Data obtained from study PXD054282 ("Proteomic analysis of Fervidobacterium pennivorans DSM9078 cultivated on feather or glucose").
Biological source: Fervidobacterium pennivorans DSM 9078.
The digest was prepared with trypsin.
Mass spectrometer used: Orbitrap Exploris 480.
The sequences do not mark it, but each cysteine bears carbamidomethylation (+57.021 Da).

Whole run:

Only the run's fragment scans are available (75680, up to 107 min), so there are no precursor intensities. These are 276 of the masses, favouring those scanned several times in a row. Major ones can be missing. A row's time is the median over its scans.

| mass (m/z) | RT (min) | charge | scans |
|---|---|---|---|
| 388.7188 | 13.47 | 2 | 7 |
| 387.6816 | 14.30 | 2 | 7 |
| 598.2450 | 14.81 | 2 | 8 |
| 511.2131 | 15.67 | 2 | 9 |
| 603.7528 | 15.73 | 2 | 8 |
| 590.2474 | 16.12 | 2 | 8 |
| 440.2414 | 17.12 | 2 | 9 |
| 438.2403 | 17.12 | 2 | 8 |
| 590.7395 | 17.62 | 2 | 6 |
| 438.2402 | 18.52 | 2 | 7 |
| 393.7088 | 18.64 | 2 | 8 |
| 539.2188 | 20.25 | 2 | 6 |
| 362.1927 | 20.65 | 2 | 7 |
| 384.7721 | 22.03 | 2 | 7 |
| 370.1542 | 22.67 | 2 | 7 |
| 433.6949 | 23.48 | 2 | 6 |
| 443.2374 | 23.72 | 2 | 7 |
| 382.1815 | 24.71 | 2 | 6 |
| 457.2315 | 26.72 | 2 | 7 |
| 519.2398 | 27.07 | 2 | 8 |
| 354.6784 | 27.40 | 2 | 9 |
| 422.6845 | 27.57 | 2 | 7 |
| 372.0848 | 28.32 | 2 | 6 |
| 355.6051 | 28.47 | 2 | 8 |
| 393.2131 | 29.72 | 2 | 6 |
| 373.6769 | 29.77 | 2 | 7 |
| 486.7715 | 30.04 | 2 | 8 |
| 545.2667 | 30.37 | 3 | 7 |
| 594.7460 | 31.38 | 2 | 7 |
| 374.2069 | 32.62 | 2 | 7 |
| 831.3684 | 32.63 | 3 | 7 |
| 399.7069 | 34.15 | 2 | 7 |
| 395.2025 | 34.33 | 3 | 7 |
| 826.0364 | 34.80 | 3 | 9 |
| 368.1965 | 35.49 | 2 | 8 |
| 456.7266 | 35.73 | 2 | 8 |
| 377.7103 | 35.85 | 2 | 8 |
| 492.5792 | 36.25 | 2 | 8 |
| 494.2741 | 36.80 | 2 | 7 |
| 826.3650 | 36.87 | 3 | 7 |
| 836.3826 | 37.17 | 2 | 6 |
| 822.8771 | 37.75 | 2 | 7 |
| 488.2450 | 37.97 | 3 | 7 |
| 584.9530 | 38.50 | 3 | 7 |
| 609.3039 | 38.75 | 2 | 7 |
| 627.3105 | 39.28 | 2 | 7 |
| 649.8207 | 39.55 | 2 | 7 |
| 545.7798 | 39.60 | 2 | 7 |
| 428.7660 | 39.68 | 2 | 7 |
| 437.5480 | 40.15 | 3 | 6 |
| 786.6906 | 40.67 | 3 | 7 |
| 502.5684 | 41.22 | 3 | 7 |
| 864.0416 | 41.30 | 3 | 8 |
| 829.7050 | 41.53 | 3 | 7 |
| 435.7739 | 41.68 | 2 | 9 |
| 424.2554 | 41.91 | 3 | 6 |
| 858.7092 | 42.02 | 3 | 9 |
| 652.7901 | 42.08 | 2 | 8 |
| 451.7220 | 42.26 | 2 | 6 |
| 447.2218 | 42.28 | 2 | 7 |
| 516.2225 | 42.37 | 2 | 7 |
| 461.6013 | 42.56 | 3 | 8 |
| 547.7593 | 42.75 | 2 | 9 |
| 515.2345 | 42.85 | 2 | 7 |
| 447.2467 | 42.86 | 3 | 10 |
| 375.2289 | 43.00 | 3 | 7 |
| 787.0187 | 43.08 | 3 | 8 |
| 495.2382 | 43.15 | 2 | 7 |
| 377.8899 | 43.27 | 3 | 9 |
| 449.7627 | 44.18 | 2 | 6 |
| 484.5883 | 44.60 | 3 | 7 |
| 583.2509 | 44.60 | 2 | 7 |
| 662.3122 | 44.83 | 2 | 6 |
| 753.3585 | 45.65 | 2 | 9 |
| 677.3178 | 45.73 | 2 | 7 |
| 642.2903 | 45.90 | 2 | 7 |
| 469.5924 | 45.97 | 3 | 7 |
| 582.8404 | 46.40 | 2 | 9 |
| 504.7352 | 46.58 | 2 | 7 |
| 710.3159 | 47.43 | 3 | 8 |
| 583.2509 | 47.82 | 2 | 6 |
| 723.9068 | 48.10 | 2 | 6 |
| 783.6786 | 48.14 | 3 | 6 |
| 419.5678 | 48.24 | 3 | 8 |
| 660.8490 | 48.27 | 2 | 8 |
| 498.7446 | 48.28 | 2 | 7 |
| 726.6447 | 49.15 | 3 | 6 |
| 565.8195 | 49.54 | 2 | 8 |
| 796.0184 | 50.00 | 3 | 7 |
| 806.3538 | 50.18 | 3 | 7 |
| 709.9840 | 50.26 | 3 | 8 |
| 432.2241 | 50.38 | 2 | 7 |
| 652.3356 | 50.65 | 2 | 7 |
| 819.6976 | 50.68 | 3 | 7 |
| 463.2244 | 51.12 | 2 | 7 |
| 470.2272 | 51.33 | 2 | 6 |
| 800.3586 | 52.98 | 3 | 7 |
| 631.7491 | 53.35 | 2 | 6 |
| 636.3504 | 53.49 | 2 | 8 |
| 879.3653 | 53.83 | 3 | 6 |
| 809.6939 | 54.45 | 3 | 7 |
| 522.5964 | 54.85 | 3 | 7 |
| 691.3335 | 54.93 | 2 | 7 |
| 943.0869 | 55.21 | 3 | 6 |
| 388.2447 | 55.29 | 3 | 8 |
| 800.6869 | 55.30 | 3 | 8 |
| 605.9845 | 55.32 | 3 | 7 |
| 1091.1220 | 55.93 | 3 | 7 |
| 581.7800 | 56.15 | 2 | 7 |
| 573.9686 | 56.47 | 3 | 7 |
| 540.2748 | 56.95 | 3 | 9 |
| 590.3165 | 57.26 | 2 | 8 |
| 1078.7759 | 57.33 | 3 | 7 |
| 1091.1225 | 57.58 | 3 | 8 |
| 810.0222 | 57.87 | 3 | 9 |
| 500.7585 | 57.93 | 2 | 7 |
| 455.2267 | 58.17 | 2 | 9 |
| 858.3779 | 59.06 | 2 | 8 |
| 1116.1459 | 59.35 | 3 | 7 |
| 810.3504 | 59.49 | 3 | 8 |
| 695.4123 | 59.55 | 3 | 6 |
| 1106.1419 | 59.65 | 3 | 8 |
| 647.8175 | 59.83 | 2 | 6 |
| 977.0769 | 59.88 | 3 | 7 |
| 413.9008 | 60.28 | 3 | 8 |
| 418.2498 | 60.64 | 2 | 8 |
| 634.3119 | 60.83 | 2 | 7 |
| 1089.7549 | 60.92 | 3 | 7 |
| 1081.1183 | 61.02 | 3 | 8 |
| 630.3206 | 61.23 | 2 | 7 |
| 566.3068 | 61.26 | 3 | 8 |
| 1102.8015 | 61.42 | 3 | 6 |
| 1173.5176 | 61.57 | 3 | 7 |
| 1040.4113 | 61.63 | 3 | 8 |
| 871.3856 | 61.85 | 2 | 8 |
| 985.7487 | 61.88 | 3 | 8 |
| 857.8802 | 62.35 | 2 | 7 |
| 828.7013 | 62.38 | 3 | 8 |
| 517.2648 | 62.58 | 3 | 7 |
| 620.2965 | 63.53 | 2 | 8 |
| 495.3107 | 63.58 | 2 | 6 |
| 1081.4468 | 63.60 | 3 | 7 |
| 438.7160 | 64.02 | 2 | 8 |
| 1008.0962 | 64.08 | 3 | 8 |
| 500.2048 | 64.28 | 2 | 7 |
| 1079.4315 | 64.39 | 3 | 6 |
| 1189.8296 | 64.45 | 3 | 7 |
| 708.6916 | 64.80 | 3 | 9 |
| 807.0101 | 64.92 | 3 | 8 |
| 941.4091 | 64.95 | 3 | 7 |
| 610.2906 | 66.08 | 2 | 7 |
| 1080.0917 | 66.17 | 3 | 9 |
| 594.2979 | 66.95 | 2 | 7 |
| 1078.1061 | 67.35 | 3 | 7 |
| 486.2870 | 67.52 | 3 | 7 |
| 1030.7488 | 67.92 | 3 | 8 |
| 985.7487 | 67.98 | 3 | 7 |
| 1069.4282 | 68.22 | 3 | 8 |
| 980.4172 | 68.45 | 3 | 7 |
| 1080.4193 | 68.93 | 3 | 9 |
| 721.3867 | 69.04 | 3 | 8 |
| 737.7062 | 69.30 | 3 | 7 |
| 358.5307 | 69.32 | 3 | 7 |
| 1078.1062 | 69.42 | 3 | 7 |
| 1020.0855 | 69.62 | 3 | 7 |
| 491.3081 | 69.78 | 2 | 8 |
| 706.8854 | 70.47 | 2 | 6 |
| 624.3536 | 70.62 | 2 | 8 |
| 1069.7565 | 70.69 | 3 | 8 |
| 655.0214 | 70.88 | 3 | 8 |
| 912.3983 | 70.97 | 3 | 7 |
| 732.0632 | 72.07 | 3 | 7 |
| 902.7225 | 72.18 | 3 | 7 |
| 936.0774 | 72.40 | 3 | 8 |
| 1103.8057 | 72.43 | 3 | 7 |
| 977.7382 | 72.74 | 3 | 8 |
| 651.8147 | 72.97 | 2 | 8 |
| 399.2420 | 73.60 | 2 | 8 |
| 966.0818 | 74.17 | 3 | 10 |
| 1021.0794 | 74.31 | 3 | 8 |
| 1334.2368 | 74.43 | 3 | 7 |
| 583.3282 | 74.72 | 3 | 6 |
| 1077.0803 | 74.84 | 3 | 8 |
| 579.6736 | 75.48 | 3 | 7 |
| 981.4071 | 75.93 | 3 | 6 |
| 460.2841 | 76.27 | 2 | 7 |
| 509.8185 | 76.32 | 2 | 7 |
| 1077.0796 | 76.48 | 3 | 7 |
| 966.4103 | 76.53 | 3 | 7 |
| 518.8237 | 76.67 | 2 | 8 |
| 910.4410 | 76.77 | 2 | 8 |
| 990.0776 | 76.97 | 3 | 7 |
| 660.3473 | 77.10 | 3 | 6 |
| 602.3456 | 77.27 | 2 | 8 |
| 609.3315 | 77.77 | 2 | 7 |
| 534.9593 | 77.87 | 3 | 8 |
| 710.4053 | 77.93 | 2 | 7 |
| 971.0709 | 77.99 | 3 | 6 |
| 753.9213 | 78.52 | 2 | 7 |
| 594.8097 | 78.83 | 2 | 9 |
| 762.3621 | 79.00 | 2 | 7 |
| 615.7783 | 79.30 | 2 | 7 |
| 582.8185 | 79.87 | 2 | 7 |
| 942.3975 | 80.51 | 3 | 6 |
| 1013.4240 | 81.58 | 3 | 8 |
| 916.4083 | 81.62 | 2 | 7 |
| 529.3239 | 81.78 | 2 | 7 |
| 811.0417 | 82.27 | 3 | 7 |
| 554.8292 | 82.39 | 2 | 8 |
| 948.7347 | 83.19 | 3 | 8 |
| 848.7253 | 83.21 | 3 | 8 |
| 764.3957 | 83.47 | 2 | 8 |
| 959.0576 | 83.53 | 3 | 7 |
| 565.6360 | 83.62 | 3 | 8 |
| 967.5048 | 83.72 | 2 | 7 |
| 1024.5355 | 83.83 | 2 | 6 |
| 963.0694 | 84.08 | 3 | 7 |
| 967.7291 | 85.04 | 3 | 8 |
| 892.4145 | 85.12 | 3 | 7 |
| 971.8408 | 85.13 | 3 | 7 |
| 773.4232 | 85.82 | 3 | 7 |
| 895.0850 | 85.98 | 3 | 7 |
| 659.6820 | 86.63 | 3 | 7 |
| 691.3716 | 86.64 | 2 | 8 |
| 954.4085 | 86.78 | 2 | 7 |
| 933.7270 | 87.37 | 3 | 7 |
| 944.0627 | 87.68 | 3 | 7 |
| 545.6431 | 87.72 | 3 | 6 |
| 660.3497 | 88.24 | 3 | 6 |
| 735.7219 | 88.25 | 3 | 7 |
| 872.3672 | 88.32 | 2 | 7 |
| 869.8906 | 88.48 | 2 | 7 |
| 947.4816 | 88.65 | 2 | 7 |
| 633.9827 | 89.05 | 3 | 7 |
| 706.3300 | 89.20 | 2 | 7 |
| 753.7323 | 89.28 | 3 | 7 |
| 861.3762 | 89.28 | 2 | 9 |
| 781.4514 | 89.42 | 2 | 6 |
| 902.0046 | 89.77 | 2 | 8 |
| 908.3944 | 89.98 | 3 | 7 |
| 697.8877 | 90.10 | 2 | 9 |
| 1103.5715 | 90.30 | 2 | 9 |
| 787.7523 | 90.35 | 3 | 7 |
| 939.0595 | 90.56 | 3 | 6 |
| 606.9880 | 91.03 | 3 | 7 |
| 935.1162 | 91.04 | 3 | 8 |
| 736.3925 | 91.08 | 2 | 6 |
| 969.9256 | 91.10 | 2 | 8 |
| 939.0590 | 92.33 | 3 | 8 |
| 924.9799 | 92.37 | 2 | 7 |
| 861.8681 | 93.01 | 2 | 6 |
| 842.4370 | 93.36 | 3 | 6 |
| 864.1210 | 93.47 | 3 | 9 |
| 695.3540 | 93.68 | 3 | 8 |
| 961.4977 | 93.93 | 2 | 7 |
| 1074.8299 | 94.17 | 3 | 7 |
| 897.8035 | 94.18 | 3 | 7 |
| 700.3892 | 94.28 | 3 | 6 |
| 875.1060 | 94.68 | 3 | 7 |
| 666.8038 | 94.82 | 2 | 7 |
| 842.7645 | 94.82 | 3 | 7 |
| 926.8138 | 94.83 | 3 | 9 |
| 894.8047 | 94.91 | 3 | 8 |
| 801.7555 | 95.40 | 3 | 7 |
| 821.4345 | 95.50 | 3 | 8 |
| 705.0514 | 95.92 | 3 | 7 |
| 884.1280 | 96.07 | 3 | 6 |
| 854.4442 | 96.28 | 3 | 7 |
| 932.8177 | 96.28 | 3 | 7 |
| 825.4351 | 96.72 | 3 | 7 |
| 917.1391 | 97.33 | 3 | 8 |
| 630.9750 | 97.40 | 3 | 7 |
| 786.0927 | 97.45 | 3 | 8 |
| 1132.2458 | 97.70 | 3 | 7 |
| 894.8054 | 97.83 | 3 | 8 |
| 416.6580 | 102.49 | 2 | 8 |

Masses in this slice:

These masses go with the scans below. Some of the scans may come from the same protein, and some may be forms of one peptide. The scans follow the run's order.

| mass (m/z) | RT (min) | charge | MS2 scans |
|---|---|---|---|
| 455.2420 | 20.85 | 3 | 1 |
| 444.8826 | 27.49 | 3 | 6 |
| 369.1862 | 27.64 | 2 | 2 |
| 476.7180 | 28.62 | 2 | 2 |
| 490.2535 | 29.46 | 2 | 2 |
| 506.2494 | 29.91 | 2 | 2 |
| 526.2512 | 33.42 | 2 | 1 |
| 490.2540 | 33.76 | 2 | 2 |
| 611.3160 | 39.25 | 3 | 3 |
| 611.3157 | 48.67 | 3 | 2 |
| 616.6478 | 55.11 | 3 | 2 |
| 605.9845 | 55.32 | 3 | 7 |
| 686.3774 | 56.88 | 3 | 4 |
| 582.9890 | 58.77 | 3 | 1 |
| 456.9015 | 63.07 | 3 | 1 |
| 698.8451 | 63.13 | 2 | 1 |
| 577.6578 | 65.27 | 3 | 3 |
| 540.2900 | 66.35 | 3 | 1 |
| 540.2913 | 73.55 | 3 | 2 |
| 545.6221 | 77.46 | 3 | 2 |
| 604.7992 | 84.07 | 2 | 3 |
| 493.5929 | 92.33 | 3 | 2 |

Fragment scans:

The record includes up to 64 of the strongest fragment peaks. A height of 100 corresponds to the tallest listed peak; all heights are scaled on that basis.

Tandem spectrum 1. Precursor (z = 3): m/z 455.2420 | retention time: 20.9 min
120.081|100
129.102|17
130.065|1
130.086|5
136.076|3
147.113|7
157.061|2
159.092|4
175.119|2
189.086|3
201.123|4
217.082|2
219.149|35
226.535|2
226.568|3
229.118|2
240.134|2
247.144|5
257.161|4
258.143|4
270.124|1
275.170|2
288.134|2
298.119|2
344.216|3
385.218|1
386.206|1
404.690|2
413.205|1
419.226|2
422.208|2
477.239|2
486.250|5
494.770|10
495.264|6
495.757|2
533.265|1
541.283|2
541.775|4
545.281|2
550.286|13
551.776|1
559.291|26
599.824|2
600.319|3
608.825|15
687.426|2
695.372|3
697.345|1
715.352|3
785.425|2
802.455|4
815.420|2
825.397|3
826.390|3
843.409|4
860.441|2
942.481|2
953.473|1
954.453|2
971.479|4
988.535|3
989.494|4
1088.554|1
Potential peptides: {"FVEWDRKQQK": "99%"}
Source protein: ABC-type dipeptide transport system, periplasmic component (Ferpe_0761, H9UBI5)
Fragment assignments: 147.11 (y1+); 275.17 (y2+); 687.43 (y5+); 344.22 (y5++); 802.46 (y6+); 988.54 (y7+); 494.77 (y7++); 559.29 (y8++); 608.83 (y9++); 247.14 (b2+); 545.28 (b8++); 129.10 (y1-H2O+); 130.09 (y1-NH3+); 257.16 (y2-H2O+); 258.14 (y2-NH3+); 385.22 (y3-H2O+); 386.21 (y3-NH3+); 785.43 (y6-NH3+); 550.29 (y8-H2O++); 599.82 (y9-H2O++); 219.15 (a2+); 201.12 (internal VE-CO); 229.12 (internal VE); 120.08 (F immonium); 159.09 (W immonium)

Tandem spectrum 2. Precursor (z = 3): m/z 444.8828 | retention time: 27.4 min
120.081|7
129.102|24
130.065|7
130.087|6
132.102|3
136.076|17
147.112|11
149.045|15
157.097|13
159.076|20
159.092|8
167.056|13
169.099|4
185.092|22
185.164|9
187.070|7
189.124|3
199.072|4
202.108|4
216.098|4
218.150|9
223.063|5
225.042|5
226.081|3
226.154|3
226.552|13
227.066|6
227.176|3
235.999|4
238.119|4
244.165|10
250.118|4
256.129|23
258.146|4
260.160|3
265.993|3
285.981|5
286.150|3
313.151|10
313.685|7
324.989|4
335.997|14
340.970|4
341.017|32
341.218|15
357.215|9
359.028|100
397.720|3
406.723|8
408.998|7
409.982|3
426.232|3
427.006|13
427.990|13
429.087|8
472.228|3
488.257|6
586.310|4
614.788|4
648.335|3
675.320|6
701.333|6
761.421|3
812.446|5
Potential peptides: {"NENYWREPPK": "99%"}
Source protein: ABC-type dipeptide transport system, periplasmic component (Ferpe_0761, H9UBI5)
Fragment assignments: 147.11 (y1+); 244.17 (y2+); 341.22 (y3+); 313.69 (y5++); 812.45 (y6+); 406.72 (y6++); 488.26 (y7++); 129.10 (y1-H2O+); 130.09 (y1-NH3+); 226.15 (y2-H2O+); 397.72 (y6-H2O++); 226.08 (b2-H2O+); 227.07 (b2-NH3+); 216.10 (a2+); 136.08 (Y immonium); 159.09 (W immonium)

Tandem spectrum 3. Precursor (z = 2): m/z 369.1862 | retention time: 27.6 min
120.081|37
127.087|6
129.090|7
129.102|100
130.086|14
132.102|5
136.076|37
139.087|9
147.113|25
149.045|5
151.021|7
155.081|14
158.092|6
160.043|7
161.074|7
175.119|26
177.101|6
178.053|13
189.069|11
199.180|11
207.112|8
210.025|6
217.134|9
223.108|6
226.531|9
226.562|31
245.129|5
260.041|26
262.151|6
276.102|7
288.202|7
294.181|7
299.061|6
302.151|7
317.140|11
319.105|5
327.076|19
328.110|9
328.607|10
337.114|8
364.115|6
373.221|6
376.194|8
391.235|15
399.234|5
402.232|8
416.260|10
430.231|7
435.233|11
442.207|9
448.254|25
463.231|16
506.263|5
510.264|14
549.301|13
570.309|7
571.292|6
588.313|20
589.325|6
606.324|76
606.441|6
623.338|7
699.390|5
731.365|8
Potential peptides: {"MGTGPFK": "99%"}
Source protein: ABC-type dipeptide transport system, periplasmic component (Ferpe_0761, H9UBI5)
Fragment assignments: 147.11 (y1+); 294.18 (y2+); 391.24 (y3+); 448.25 (y4+); 549.30 (y5+); 606.32 (y6+); 189.07 (b2+); 129.10 (y1-H2O+); 130.09 (y1-NH3+); 373.22 (y3-H2O+); 588.31 (y6-H2O+); 161.07 (a2+); 302.15 (internal GPF); 120.08 (F immonium)

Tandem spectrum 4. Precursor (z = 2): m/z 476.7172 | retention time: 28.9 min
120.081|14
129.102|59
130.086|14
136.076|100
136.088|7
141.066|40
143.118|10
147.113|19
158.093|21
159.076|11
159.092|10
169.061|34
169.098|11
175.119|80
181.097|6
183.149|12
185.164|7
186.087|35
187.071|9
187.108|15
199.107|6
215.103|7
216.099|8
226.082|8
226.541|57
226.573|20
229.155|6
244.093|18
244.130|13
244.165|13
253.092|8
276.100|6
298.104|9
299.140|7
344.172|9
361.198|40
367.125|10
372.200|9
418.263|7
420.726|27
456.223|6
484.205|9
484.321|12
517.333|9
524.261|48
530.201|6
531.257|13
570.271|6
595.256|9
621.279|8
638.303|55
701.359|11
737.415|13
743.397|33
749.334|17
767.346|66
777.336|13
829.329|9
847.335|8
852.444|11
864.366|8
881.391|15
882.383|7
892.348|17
Potential peptides: {"ANENYWR": "99%"}
Source protein: ABC-type dipeptide transport system, periplasmic component (Ferpe_0761, H9UBI5)
Fragment assignments: 175.12 (y1+); 361.20 (y2+); 524.26 (y3+); 638.30 (y4+); 767.35 (y5+); 881.39 (y6+); 186.09 (b2+); 344.17 (y2-NH3+); 621.28 (y4-NH3+); 749.33 (y5-H2O+); 864.37 (y6-NH3+); 169.06 (b2-NH3+); 298.10 (b3-NH3+); 158.09 (a2+); 216.10 (internal NE-CO); 226.08 (internal NE-H2O); 244.09 (internal NE); 136.08 (Y immonium); 159.09 (W immonium)

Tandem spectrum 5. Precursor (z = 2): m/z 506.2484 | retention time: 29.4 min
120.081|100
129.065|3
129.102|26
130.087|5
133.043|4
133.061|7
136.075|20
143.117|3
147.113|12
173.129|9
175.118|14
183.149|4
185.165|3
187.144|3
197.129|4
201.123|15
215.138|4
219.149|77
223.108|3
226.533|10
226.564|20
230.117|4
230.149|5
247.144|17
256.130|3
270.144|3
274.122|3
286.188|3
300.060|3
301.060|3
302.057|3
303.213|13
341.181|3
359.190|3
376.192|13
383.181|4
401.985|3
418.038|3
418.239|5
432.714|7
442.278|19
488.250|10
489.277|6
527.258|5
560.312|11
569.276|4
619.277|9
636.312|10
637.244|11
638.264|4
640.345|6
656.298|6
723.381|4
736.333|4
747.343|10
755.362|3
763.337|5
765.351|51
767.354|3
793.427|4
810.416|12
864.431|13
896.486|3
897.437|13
Against scan 1, the neutral mass is about 352.22 Da lighter. Shared peaks include that scan's b2+ and y1+. Shifted by that mass, divided by the ion's charge: that scan's y7+ to 636.31 (y4+ here), y8++ to 383.18 (y5++ here), y9++ to 432.71 (y6++ here).
Potential peptides: {"FVEW[Dioxidation]DRK": "90%"}
Source protein: ABC-type dipeptide transport system, periplasmic component (Ferpe_0761, H9UBI5)
Fragment assignments: 147.11 (y1+); 303.21 (y2+); 418.24 (y3+); 636.31 (y4+); 765.35 (y5+); 383.18 (y5++); 864.43 (y6+); 432.71 (y6++); 247.14 (b2+); 376.19 (b3+); 129.10 (y1-H2O+); 130.09 (y1-NH3+); 286.19 (y2-NH3+); 619.28 (y4-NH3+); 747.34 (y5-H2O+); 219.15 (a2+); 120.08 (F immonium)

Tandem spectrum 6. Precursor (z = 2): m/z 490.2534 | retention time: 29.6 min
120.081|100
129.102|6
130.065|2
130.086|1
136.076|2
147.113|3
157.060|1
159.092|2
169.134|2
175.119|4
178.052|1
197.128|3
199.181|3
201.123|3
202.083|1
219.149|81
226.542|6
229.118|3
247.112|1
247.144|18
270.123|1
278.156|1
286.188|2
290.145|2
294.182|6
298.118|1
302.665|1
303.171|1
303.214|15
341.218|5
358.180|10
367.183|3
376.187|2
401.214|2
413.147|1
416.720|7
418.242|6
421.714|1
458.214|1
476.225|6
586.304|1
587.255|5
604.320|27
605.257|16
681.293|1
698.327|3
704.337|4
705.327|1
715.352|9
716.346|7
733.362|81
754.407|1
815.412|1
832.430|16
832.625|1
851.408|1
Compared with scan 5, the neutral mass is about 31.99 Da lighter. Shared peaks include that scan's b2+, b3+, y1+, y2+ and y3+. Shifted by that mass, divided by the ion's charge: scan 5's y4+ to 604.32, y5+ to 733.36, y5++ to 367.18, y6+ to 832.43, y6++ to 416.72.
Potential peptides: {"FVEWDRK": "99%"}
Source protein: ABC-type dipeptide transport system, periplasmic component (Ferpe_0761, H9UBI5)
Fragment assignments: 147.11 (y1+); 303.21 (y2+); 418.24 (y3+); 604.32 (y4+); 302.67 (y4++); 733.36 (y5+); 367.18 (y5++); 832.43 (y6+); 416.72 (y6++); 247.14 (b2+); 376.19 (b3+); 129.10 (y1-H2O+); 130.09 (y1-NH3+); 286.19 (y2-NH3+); 401.21 (y3-NH3+); 586.30 (y4-H2O+); 715.35 (y5-H2O+); 815.41 (y6-NH3+); 358.18 (b3-H2O+); 219.15 (a2+); 201.12 (internal VE-CO); 229.12 (internal VE); 458.21 (internal WDR); 587.26 (internal EWDR); 120.08 (F immonium); 159.09 (W immonium)

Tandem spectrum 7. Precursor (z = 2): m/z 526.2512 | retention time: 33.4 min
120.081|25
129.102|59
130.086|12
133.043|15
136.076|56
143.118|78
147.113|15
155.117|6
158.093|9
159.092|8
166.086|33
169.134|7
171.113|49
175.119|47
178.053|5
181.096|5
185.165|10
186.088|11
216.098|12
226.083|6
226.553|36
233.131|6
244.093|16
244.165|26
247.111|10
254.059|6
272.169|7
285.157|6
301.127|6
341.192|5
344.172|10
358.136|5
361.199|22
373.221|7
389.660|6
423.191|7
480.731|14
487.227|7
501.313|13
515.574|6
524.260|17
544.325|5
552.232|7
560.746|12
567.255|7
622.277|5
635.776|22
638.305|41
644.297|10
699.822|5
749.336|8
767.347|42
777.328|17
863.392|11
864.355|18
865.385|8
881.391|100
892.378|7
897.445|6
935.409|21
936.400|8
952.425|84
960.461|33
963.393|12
Against scan 4, the neutral mass is about 99.07 Da heavier. Recurring here: that scan's y1+, y2+, y3+, y4+, y5+ and y6+. Shifted by that mass: that scan's b2+ to 285.16 (b3+ here).
Potential peptides: {"VANENYWR": "99%"}
Source protein: ABC-type dipeptide transport system, periplasmic component (Ferpe_0761, H9UBI5)
Fragment assignments: 175.12 (y1+); 361.20 (y2+); 524.26 (y3+); 638.31 (y4+); 767.35 (y5+); 881.39 (y6+); 952.43 (y7+); 171.11 (b2+); 285.16 (b3+); 158.09 (y1-NH3+); 344.17 (y2-NH3+); 749.34 (y5-H2O+); 864.36 (y6-NH3+); 935.41 (y7-NH3+); 143.12 (a2+); 186.09 (internal AN); 216.10 (internal NE-CO); 226.08 (internal NE-H2O); 244.09 (internal NE); 358.14 (internal NEN); 136.08 (Y immonium); 159.09 (W immonium)

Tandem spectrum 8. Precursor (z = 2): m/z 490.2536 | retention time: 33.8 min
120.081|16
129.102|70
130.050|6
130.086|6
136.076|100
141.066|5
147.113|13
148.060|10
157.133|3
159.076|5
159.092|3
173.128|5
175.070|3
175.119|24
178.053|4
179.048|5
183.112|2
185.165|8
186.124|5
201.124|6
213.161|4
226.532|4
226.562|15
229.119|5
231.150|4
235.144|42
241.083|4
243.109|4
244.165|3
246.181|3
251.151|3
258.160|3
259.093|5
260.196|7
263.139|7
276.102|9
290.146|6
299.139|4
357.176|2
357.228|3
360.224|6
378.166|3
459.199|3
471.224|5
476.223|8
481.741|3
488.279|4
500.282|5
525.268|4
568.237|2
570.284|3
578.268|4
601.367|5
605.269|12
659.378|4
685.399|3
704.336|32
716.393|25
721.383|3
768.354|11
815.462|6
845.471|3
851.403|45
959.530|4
Potential peptides: {"KFVEWDR": "99%"}
Source protein: ABC-type dipeptide transport system, periplasmic component (Ferpe_0761, H9UBI5)
Fragment assignments: 175.12 (y1+); 290.15 (y2+); 476.22 (y3+); 605.27 (y4+); 704.34 (y5+); 851.40 (y6+); 459.20 (y3-NH3+); 258.16 (b2-H2O+); 357.23 (b3-H2O+); 481.74 (p-NH3++); 120.08 (F immonium); 159.09 (W immonium)

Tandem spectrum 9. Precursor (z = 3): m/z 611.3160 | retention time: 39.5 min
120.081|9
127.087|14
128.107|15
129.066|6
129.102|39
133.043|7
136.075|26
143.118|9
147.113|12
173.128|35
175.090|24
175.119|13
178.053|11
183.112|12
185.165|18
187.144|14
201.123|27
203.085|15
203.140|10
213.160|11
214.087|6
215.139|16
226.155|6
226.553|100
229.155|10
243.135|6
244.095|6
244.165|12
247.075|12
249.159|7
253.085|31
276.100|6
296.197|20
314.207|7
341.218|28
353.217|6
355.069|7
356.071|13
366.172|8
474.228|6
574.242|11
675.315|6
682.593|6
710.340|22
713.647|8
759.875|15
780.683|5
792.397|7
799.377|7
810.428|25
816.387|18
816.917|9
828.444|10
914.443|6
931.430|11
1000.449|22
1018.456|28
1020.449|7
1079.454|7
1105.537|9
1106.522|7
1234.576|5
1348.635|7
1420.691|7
Against scan 2, the neutral mass is about 499.30 Da heavier. The peaks in common include that scan's y1+, y2+ and y3+.
Potential peptides: {"VTLVANENYW[Oxidation]REPPK": "70%"}
Source protein: ABC-type dipeptide transport system, periplasmic component (Ferpe_0761, H9UBI5), if the peptide is right
Fragment assignments: 147.11 (y1+); 244.17 (y2+); 341.22 (y3+); 828.44 (y6+); 1105.54 (y8+); 1234.58 (y9+); 1348.64 (y10+); 710.34 (y11++); 759.88 (y12++); 201.12 (b2+); 314.21 (b3+); 129.10 (y1-H2O+); 226.16 (y2-H2O+); 810.43 (y6-H2O+); 183.11 (b2-H2O+); 296.20 (b3-H2O+); 173.13 (a2+); 136.08 (Y immonium)

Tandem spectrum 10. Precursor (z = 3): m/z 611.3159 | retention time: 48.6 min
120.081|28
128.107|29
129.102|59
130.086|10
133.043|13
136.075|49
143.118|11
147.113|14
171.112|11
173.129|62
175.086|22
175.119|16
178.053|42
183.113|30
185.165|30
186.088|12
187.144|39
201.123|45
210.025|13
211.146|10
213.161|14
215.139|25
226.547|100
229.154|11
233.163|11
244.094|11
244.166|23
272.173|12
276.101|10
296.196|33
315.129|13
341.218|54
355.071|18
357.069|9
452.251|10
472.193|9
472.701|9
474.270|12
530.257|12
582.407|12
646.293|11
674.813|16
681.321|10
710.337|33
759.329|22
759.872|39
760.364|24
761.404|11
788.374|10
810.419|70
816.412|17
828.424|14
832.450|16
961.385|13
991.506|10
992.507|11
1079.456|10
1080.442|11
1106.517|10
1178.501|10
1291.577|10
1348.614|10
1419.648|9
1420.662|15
Relative to scan 2, the neutral mass is about 499.30 Da heavier. The peaks in common include that scan's y1+, y2+ and y3+.
Potential peptides: {"VTLVANENYW[Oxidation]REPPK": "70%"}
Source protein: ABC-type dipeptide transport system, periplasmic component (Ferpe_0761, H9UBI5), if the peptide is right
Fragment assignments: 147.11 (y1+); 244.17 (y2+); 341.22 (y3+); 171.11 (y3++); 828.42 (y6+); 991.51 (y7+); 1348.61 (y10+); 674.81 (y10++); 1419.65 (y11+); 710.34 (y11++); 759.87 (y12++); 816.41 (y13++); 201.12 (b2+); 129.10 (y1-H2O+); 130.09 (y1-NH3+); 452.25 (y4-H2O+); 810.42 (y6-H2O+); 183.11 (b2-H2O+); 296.20 (b3-H2O+); 173.13 (a2+); 185.17 (internal LV-CO); 186.09 (internal AN); 187.14 (internal TL-CO); 213.16 (internal LV); 215.14 (internal TL); 244.09 (internal NE); 315.13 (internal ANE); 136.08 (Y immonium); 992.51 (y7+ M+1); 1420.66 (y11+ M+1)

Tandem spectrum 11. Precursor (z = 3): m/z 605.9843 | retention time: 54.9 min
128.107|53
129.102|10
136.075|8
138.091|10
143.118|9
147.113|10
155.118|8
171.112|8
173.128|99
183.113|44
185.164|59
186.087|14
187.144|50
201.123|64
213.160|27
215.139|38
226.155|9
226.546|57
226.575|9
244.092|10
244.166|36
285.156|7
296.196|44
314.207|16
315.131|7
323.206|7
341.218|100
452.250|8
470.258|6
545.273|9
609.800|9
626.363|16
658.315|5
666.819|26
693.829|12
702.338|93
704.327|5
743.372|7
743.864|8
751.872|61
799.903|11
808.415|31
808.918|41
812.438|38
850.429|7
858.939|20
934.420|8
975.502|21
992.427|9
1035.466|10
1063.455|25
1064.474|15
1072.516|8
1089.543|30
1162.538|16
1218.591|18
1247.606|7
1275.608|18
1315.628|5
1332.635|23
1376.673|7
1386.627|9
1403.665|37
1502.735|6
Against scan 2, this peptide measures about 483.30 Da heavier. The peaks in common include scan 2's y1+, y2+, y3+ and y6+.
Potential peptides: {"VTLVANENYWREPPK": "99%"}
Source protein: ABC-type dipeptide transport system, periplasmic component (Ferpe_0761, H9UBI5)
Fragment assignments: 147.11 (y1+); 244.17 (y2+); 341.22 (y3+); 171.11 (y3++); 470.26 (y4+); 626.36 (y5+); 812.44 (y6+); 975.50 (y7+); 1089.54 (y8+); 545.27 (y8++); 1218.59 (y9+); 609.80 (y9++); 1332.64 (y10+); 666.82 (y10++); 1403.67 (y11+); 702.34 (y11++); 1502.74 (y12+); 751.87 (y12++); 808.42 (y13++); 858.94 (y14++); 201.12 (b2+); 314.21 (b3+); 129.10 (y1-H2O+); 226.16 (y2-H2O+); 323.21 (y3-H2O+); 452.25 (y4-H2O+); 1072.52 (y8-NH3+); 658.32 (y10-NH3++); 1386.63 (y11-NH3+); 693.83 (y11-NH3++); 799.90 (y13-NH3++); 850.43 (y14-NH3++); 183.11 (b2-H2O+); 296.20 (b3-H2O+); 173.13 (a2+); 185.16 (internal LV-CO); 186.09 (internal AN); 187.14 (internal TL-CO); 213.16 (internal LV); 215.14 (internal TL); 244.09 (internal NE); 285.16 (internal VAN); 315.13 (internal ANE); 136.08 (Y immonium); 808.92 (y13++ M+1)

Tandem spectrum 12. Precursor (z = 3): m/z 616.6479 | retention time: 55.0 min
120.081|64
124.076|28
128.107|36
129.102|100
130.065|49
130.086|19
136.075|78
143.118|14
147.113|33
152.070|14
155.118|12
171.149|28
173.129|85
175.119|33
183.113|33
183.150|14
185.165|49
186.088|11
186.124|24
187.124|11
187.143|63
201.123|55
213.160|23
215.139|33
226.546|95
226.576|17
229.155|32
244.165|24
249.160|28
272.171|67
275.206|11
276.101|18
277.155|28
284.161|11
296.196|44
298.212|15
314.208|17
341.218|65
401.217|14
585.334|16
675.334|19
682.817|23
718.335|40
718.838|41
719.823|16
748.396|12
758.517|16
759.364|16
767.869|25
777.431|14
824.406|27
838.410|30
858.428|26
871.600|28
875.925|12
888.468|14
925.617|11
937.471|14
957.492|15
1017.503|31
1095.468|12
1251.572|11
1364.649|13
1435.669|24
Against scan 11, the neutral mass is about 31.99 Da heavier. Shared peaks include that scan's b2+, b3+, y1+, y2+ and y3+. Shifted by that mass, divided by the ion's charge: scan 11's y10++ to 682.82, y11+ to 1435.67, y11++ to 718.34, y12++ to 767.87, y13++ to 824.41.
Potential peptides: {"VTLVANENYW[Dioxidation]REPPK": "80%"}
Source protein: ABC-type dipeptide transport system, periplasmic component (Ferpe_0761, H9UBI5), if the peptide is right
Fragment assignments: 147.11 (y1+); 244.17 (y2+); 341.22 (y3+); 682.82 (y10++); 1435.67 (y11+); 718.34 (y11++); 767.87 (y12++); 824.41 (y13++); 201.12 (b2+); 314.21 (b3+); 129.10 (y1-H2O+); 130.09 (y1-NH3+); 759.36 (y12-NH3++); 183.11 (b2-H2O+); 296.20 (b3-H2O+); 173.13 (a2+); 136.08 (Y immonium); 718.84 (y11++ M+1)

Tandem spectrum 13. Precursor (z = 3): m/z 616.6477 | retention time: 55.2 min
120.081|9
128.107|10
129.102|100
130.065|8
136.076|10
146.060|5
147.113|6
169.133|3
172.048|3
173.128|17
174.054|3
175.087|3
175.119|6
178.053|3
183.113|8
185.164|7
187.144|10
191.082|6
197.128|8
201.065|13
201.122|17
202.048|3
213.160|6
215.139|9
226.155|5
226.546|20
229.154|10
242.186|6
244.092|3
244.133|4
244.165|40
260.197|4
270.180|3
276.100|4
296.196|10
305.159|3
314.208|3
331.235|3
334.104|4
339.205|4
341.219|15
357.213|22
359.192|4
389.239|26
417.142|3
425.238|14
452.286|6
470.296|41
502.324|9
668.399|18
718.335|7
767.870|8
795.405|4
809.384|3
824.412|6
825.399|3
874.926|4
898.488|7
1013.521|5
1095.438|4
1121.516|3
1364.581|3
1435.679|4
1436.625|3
Compared with scan 11, this peptide measures about 31.99 Da heavier. Recurring here: that scan's b2+, b3+, y1+, y2+ and y3+. Shifted by that mass, divided by the ion's charge: scan 11's y11+ to 1435.68, y11++ to 718.34, y12++ to 767.87, y13++ to 824.41, y14++ to 874.93.
Potential peptides: {"VTLVANENYW[Dioxidation]REPPK": "65%"}
Source protein: ABC-type dipeptide transport system, periplasmic component (Ferpe_0761, H9UBI5), if the peptide is right
Fragment assignments: 147.11 (y1+); 244.17 (y2+); 341.22 (y3+); 1435.68 (y11+); 718.34 (y11++); 767.87 (y12++); 824.41 (y13++); 874.93 (y14++); 201.12 (b2+); 314.21 (b3+); 129.10 (y1-H2O+); 226.16 (y2-H2O+); 183.11 (b2-H2O+); 296.20 (b3-H2O+); 173.13 (a2+); 136.08 (Y immonium)

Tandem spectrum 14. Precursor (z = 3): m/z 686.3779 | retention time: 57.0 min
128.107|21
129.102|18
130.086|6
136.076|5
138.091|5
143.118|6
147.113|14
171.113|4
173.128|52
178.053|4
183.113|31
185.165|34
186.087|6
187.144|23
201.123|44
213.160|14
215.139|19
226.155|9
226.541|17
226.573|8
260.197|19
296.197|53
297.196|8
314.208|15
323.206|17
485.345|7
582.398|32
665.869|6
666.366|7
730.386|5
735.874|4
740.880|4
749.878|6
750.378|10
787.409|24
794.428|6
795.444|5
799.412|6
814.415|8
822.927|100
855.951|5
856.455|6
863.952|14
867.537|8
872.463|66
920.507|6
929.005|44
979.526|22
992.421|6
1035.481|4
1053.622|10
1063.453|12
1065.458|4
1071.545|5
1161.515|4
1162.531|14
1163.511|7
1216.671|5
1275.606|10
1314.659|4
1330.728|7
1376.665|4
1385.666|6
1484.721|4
Compared with scan 11, the neutral mass is about 241.18 Da heavier. Recurring here: scan 11's b2+, b3+ and y1+. Moved by the same mass: scan 11's y2+ to 485.35 (y4+ here), y3+ to 582.40 (y5+ here), y5+ to 867.54 (y7+ here), y6+ to 1053.62 (y8+ here), y8+ to 1330.73 (y10+ here).
Potential peptides: {"VTLVANENYWREPPKLK": "99%"}
Source protein: ABC-type dipeptide transport system, periplasmic component (Ferpe_0761, H9UBI5)
Fragment assignments: 147.11 (y1+); 260.20 (y2+); 485.35 (y4+); 582.40 (y5+); 867.54 (y7+); 1053.62 (y8+); 1330.73 (y10+); 665.87 (y10++); 730.39 (y11++); 787.41 (y12++); 822.93 (y13++); 872.46 (y14++); 929.01 (y15++); 979.53 (y16++); 201.12 (b2+); 314.21 (b3+); 129.10 (y1-H2O+); 130.09 (y1-NH3+); 814.42 (y13-NH3++); 863.95 (y14-NH3++); 183.11 (b2-H2O+); 296.20 (b3-H2O+); 173.13 (a2+); 143.12 (internal VA-CO); 171.11 (internal VA); 185.17 (internal LV-CO); 186.09 (internal AN); 187.14 (internal TL-CO); 213.16 (internal LV); 215.14 (internal TL); 226.16 (internal PK); 323.21 (internal PPK); 136.08 (Y immonium); 666.37 (y10++ M+1)

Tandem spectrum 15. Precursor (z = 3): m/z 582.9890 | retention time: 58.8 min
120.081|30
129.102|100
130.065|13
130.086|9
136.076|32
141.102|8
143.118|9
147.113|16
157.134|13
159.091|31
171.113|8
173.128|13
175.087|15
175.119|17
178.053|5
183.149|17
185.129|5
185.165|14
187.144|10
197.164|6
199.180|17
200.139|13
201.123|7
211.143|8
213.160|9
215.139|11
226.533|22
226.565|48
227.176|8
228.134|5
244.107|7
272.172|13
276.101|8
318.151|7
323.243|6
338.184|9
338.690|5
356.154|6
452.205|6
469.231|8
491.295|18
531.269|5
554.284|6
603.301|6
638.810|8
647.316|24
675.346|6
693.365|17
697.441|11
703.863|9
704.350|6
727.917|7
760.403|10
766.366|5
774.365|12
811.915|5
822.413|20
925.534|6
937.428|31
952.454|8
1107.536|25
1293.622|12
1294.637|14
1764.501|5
Potential peptides: {"KVIIWGIDEW[Oxidation]STRK": "90%"}
Source protein: ABC-type dipeptide transport system, periplasmic component (Ferpe_0761, H9UBI5)
Fragment assignments: 147.11 (y1+); 491.30 (y4+); 693.37 (y5+); 822.41 (y6+); 937.43 (y7+); 469.23 (y7++); 1107.54 (y9+); 554.28 (y9++); 1293.62 (y10+); 647.32 (y10++); 703.86 (y11++); 760.40 (y12++); 697.44 (b6+); 925.53 (b8+); 129.10 (y1-H2O+); 130.09 (y1-NH3+); 675.35 (y5-H2O+); 338.18 (y5-H2O++); 638.81 (y10-NH3++); 211.14 (b2-NH3+); 323.24 (b3-H2O+); 159.09 (W immonium)

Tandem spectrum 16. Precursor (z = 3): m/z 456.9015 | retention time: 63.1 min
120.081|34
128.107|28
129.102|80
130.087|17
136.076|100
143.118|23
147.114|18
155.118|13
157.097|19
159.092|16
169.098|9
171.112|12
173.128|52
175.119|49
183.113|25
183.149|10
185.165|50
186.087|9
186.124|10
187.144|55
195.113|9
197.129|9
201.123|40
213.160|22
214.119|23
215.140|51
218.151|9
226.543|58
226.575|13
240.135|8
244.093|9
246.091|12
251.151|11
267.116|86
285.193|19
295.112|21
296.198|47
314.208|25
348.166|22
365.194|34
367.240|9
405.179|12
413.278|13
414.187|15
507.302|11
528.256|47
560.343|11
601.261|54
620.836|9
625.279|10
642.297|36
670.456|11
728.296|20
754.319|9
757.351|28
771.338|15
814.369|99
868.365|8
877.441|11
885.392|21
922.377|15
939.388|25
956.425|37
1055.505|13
Against scan 11, the neutral mass is about 447.25 Da lighter. Recurring here: that scan's b2+ and b3+. Moved by the same mass: scan 11's y6+ to 365.19 (y2+ here), y7+ to 528.26 (y3+ here), y8+ to 642.30 (y4+ here), y9+ to 771.34 (y5+ here), y10+ to 885.39 (y6+ here).
Potential peptides: {"VTLVANENYW[Trp->Kynurenin]R": "90%"}
Source protein: ABC-type dipeptide transport system, periplasmic component (Ferpe_0761, H9UBI5)
Fragment assignments: 175.12 (y1+); 365.19 (y2+); 528.26 (y3+); 642.30 (y4+); 771.34 (y5+); 885.39 (y6+); 956.43 (y7+); 1055.51 (y8+); 201.12 (b2+); 314.21 (b3+); 413.28 (b4+); 348.17 (y2-NH3+); 625.28 (y4-NH3+); 754.32 (y5-NH3+); 868.37 (y6-NH3+); 939.39 (y7-NH3+); 183.11 (b2-H2O+); 296.20 (b3-H2O+); 173.13 (a2+); 136.08 (Y immonium); 159.09 (W immonium)

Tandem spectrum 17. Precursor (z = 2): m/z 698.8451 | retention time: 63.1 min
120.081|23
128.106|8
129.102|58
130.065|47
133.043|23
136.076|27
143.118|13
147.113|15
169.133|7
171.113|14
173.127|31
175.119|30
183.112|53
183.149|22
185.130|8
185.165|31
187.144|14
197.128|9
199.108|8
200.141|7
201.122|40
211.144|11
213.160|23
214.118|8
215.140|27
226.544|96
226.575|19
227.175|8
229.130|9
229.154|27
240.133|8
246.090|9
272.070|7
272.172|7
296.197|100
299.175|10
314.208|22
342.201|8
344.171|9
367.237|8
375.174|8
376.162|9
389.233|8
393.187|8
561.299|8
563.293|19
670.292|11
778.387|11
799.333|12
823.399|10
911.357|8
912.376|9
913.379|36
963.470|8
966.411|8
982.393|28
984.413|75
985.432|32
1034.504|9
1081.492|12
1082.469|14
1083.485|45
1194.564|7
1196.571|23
Compared with scan 16, this peptide measures about 27.99 Da heavier. The peaks in common include that scan's b2+, b3+ and y1+. Shifted by that mass: that scan's y2+ to 393.19, y4+ to 670.29, y5+ to 799.33, y6+ to 913.38, y7+ to 984.41.
Potential peptides: {"VTLVANENYW[Dioxidation]R": "90%"}
Source protein: ABC-type dipeptide transport system, periplasmic component (Ferpe_0761, H9UBI5)
Fragment assignments: 175.12 (y1+); 393.19 (y2+); 670.29 (y4+); 799.33 (y5+); 913.38 (y6+); 984.41 (y7+); 1083.49 (y8+); 1196.57 (y9+); 201.12 (b2+); 314.21 (b3+); 375.17 (y2-H2O+); 376.16 (y2-NH3+); 966.41 (y7-H2O+); 183.11 (b2-H2O+); 296.20 (b3-H2O+); 173.13 (a2+); 143.12 (internal VA-CO); 171.11 (internal VA); 185.17 (internal LV-CO); 187.14 (internal TL-CO); 197.13 (internal TL-H2O); 213.16 (internal LV); 215.14 (internal TL); 136.08 (Y immonium)

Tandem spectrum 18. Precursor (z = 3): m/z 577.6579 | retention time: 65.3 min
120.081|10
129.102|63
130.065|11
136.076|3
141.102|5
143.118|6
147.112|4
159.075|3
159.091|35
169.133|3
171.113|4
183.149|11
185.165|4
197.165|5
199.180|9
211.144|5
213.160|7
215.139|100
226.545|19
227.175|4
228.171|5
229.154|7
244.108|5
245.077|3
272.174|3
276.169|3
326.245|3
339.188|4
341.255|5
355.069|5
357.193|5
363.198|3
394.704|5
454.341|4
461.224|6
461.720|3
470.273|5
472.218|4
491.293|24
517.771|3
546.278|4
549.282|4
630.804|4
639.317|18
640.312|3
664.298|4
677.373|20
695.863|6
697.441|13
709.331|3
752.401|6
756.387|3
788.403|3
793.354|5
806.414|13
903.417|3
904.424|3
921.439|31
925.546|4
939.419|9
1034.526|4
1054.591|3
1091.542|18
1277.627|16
Compared with scan 15, this peptide measures about 15.99 Da lighter. The peaks in common include scan 15's b6+, b8+, y1+ and y4+. Shifted by that mass, divided by the ion's charge: scan 15's y5+ to 677.37, y6+ to 806.41, y7+ to 921.44, y7++ to 461.22, y9+ to 1091.54.
Potential peptides: {"KVIIWGIDEWSTRK": "99%"}
Source protein: ABC-type dipeptide transport system, periplasmic component (Ferpe_0761, H9UBI5)
Fragment assignments: 147.11 (y1+); 491.29 (y4+); 677.37 (y5+); 339.19 (y5++); 806.41 (y6+); 921.44 (y7+); 461.22 (y7++); 1034.53 (y8+); 517.77 (y8++); 1091.54 (y9+); 546.28 (y9++); 1277.63 (y10+); 639.32 (y10++); 695.86 (y11++); 752.40 (y12++); 228.17 (b2+); 341.26 (b3+); 454.34 (b4+); 697.44 (b6+); 925.55 (b8+); 1054.59 (b9+); 129.10 (y1-H2O+); 788.40 (y6-H2O+); 394.70 (y6-H2O++); 904.42 (y7-NH3+); 630.80 (y10-NH3++); 211.14 (b2-NH3+); 143.12 (internal GI-CO); 171.11 (internal GI); 185.17 (internal VI-CO); 199.18 (internal II-CO); 213.16 (internal VI); 227.18 (internal II); 244.11 (internal WG); 245.08 (internal DE); 326.25 (internal VII); 357.19 (internal IWG); 470.27 (internal IIWG); 472.22 (internal WGID); 159.09 (W immonium)

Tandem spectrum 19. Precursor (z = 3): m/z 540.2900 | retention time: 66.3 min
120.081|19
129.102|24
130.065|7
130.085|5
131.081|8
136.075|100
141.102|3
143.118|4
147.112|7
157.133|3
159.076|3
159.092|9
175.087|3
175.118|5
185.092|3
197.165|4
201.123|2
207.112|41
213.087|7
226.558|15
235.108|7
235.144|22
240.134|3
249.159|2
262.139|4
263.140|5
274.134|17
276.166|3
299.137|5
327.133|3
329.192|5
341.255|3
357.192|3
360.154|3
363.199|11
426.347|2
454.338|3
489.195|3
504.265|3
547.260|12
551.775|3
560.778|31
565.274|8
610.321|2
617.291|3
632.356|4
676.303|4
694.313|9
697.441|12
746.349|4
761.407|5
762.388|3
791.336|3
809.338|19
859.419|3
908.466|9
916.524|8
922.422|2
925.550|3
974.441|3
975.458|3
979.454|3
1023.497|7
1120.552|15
Against scan 15, this peptide measures about 128.10 Da lighter. Shared peaks include scan 15's b6+ and b8+. Moved by the same mass: scan 15's y4+ to 363.20 (y3+ here), y5+ to 565.27 (y4+ here), y6+ to 694.31 (y5+ here), y7+ to 809.34 (y6+ here), y9+ to 979.45 (y8+ here).
Potential peptides: {"KVIIWGIDEW[Oxidation]STR": "90%"}
Source protein: ABC-type dipeptide transport system, periplasmic component (Ferpe_0761, H9UBI5)
Fragment assignments: 175.12 (y1+); 276.17 (y2+); 363.20 (y3+); 565.27 (y4+); 694.31 (y5+); 809.34 (y6+); 922.42 (y7+); 979.45 (y8+); 341.26 (b3+); 454.34 (b4+); 697.44 (b6+); 925.55 (b8+); 547.26 (y4-H2O+); 274.13 (y4-H2O++); 676.30 (y5-H2O+); 791.34 (y6-H2O+); 426.35 (a4+); 357.19 (internal IWG); 159.09 (W immonium)

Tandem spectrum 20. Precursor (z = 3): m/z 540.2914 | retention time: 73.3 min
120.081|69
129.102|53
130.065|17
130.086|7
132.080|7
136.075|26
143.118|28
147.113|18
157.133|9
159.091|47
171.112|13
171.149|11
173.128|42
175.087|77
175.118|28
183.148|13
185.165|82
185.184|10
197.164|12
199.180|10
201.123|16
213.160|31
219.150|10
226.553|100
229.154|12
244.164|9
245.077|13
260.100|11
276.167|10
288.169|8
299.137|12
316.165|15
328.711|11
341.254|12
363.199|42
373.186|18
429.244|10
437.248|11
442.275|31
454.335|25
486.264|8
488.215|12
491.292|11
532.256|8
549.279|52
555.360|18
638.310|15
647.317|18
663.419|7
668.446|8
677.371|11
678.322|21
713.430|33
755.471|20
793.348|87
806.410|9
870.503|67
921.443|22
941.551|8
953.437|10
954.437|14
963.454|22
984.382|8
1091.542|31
The same precursor as scan 19, but 7 min later. A modification may sit on another residue here, which would move the fragments between the two sites. The peaks in common include that scan's b3+, b4+, y1+, y2+ and y3+.
Potential peptides: {"KVIIW[Oxidation]GIDEWSTR": "90%"}
Source protein: ABC-type dipeptide transport system, periplasmic component (Ferpe_0761, H9UBI5)
Fragment assignments: 175.12 (y1+); 276.17 (y2+); 363.20 (y3+); 549.28 (y4+); 678.32 (y5+); 793.35 (y6+); 963.45 (y8+); 341.25 (b3+); 454.34 (b4+); 328.71 (b5++); 713.43 (b6+); 941.55 (b8+); 532.26 (y4-NH3+); 373.19 (internal IW[Oxidation]G); 488.22 (internal W[Oxidation]GID); 159.09 (W immonium)

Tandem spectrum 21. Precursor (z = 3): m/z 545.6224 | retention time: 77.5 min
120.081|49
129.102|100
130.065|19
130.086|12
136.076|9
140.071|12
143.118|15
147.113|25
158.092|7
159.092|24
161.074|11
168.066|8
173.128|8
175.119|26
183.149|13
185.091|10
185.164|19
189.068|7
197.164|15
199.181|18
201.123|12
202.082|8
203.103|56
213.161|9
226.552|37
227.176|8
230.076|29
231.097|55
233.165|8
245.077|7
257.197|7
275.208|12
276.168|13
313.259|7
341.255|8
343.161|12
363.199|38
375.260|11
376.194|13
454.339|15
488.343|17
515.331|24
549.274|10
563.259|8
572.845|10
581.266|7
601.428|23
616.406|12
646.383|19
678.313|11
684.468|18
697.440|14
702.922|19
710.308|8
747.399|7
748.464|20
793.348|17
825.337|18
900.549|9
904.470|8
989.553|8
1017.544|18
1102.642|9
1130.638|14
Against scan 20, the neutral mass is about 15.99 Da heavier. Shared peaks include that scan's b3+, b4+, y1+, y2+ and y3+.
Potential peptides: {"KVIIWGIDEW[Dioxidation]STR": "90%"}
Source protein: ABC-type dipeptide transport system, periplasmic component (Ferpe_0761, H9UBI5)
Fragment assignments: 175.12 (y1+); 276.17 (y2+); 363.20 (y3+); 581.27 (y4+); 710.31 (y5+); 825.34 (y6+); 341.26 (b3+); 454.34 (b4+); 697.44 (b6+); 158.09 (y1-NH3+); 563.26 (y4-H2O+); 313.26 (a3+); 159.09 (W immonium)

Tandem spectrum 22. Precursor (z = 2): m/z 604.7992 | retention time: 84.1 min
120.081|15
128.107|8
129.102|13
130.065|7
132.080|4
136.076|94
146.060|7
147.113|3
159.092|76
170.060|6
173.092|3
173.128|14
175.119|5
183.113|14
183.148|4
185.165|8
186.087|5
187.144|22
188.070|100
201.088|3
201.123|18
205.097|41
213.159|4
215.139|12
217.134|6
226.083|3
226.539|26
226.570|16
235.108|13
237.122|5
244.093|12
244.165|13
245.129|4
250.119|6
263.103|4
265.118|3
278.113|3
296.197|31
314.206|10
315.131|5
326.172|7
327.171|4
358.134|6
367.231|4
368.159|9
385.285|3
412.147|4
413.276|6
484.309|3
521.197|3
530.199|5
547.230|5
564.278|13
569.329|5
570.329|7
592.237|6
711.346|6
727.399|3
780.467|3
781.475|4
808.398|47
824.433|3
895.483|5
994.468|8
Compared with scan 11, the neutral mass is about 607.35 Da lighter. Shared peaks include that scan's b2+ and b3+. Shifted by that mass: that scan's y6+ to 205.10 (y1+ here), y7+ to 368.16 (y2+ here).
Potential peptides: {"VTLVANENYW": "99%"}
Source protein: ABC-type dipeptide transport system, periplasmic component (Ferpe_0761, H9UBI5)
Fragment assignments: 205.10 (y1+); 368.16 (y2+); 201.12 (b2+); 314.21 (b3+); 413.28 (b4+); 484.31 (b5+); 727.40 (b7+); 183.11 (b2-H2O+); 296.20 (b3-H2O+); 173.13 (a2+); 315.13 (internal ANE); 358.13 (internal NEN); 521.20 (internal NENY); 136.08 (Y immonium); 159.09 (W immonium)

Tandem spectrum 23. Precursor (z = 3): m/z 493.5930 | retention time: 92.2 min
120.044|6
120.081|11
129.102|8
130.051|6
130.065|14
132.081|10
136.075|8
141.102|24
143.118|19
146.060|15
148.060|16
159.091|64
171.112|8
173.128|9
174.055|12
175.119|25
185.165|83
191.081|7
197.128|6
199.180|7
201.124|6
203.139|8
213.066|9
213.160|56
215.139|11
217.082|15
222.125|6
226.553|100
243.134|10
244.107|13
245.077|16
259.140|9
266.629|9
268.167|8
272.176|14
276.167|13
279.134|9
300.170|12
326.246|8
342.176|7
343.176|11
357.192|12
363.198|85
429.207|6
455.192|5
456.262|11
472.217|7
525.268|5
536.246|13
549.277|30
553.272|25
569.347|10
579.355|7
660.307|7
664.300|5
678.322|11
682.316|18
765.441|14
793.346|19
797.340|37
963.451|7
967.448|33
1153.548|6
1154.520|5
Compared with scan 19, the neutral mass is about 140.09 Da lighter. The peaks in common include that scan's y1+, y2+ and y3+.
Potential peptides: {"VIIWGIDEW[Trp->Kynurenin]STR": "90%"}
Source protein: ABC-type dipeptide transport system, periplasmic component (Ferpe_0761, H9UBI5)
Fragment assignments: 175.12 (y1+); 276.17 (y2+); 363.20 (y3+); 553.27 (y4+); 682.32 (y5+); 797.34 (y6+); 967.45 (y8+); 213.16 (b2+); 326.25 (b3+); 569.35 (b5+); 259.14 (y2-NH3+); 536.25 (y4-NH3+); 664.30 (y5-H2O+); 185.17 (a2+); 143.12 (internal GI-CO); 171.11 (internal GI); 217.08 (internal DE-CO); 244.11 (internal WG); 245.08 (internal DE); 272.18 (internal IW-CO); 300.17 (internal IW); 357.19 (internal IWG); 472.22 (internal WGID); 159.09 (W immonium)

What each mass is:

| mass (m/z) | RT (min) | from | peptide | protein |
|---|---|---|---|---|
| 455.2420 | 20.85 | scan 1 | FVEWDRKQQK | ABC-type dipeptide transport system, periplasmic component (H9UBI5) |
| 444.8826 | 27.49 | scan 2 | NENYWREPPK | ABC-type dipeptide transport system, periplasmic component (H9UBI5) |
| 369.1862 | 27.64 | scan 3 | MGTGPFK | ABC-type dipeptide transport system, periplasmic component (H9UBI5) |
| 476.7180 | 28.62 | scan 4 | ANENYWR | ABC-type dipeptide transport system, periplasmic component (H9UBI5) |
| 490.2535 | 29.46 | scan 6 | FVEWDRK | ABC-type dipeptide transport system, periplasmic component (H9UBI5) |
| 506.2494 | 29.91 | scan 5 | FVEW[Dioxidation]DRK | ABC-type dipeptide transport system, periplasmic component (H9UBI5) |
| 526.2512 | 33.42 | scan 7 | VANENYWR | ABC-type dipeptide transport system, periplasmic component (H9UBI5) |
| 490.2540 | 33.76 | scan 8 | KFVEWDR | ABC-type dipeptide transport system, periplasmic component (H9UBI5) |
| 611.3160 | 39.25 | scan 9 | VTLVANENYW[Oxidation]REPPK (uncertain) | ABC-type dipeptide transport system, periplasmic component (H9UBI5), if the peptide is right |
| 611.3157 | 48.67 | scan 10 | VTLVANENYW[Oxidation]REPPK (uncertain) | ABC-type dipeptide transport system, periplasmic component (H9UBI5), if the peptide is right |
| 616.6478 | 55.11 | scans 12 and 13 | VTLVANENYW[Dioxidation]REPPK (uncertain) | ABC-type dipeptide transport system, periplasmic component (H9UBI5), if the peptide is right |
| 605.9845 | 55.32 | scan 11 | VTLVANENYWREPPK | ABC-type dipeptide transport system, periplasmic component (H9UBI5) |
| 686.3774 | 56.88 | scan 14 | VTLVANENYWREPPKLK | ABC-type dipeptide transport system, periplasmic component (H9UBI5) |
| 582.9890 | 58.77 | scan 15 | KVIIWGIDEW[Oxidation]STRK | ABC-type dipeptide transport system, periplasmic component (H9UBI5) |
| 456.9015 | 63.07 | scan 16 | VTLVANENYW[Trp->Kynurenin]R | ABC-type dipeptide transport system, periplasmic component (H9UBI5) |
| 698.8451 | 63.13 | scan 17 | VTLVANENYW[Dioxidation]R | ABC-type dipeptide transport system, periplasmic component (H9UBI5) |
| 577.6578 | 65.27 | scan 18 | KVIIWGIDEWSTRK | ABC-type dipeptide transport system, periplasmic component (H9UBI5) |
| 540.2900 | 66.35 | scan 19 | KVIIWGIDEW[Oxidation]STR | ABC-type dipeptide transport system, periplasmic component (H9UBI5) |
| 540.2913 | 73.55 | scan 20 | KVIIW[Oxidation]GIDEWSTR | ABC-type dipeptide transport system, periplasmic component (H9UBI5) |
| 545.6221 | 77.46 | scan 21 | KVIIWGIDEW[Dioxidation]STR | ABC-type dipeptide transport system, periplasmic component (H9UBI5) |
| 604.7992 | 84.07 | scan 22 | VTLVANENYW | ABC-type dipeptide transport system, periplasmic component (H9UBI5) |
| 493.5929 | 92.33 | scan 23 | VIIWGIDEW[Trp->Kynurenin]STR | ABC-type dipeptide transport system, periplasmic component (H9UBI5) |

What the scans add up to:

- Scans 1, 2, 3, 4, 5, 6, 7, 8, 11, 14, 15, 16, 17, 18, 19, 20, 21, 22 and 23: 14 peptides of ABC-type dipeptide transport system, periplasmic component (Ferpe_0761, H9UBI5). These scans cover residues 252-299 of its 615 residues. Scans 9, 10, 12 and 13 may belong here too.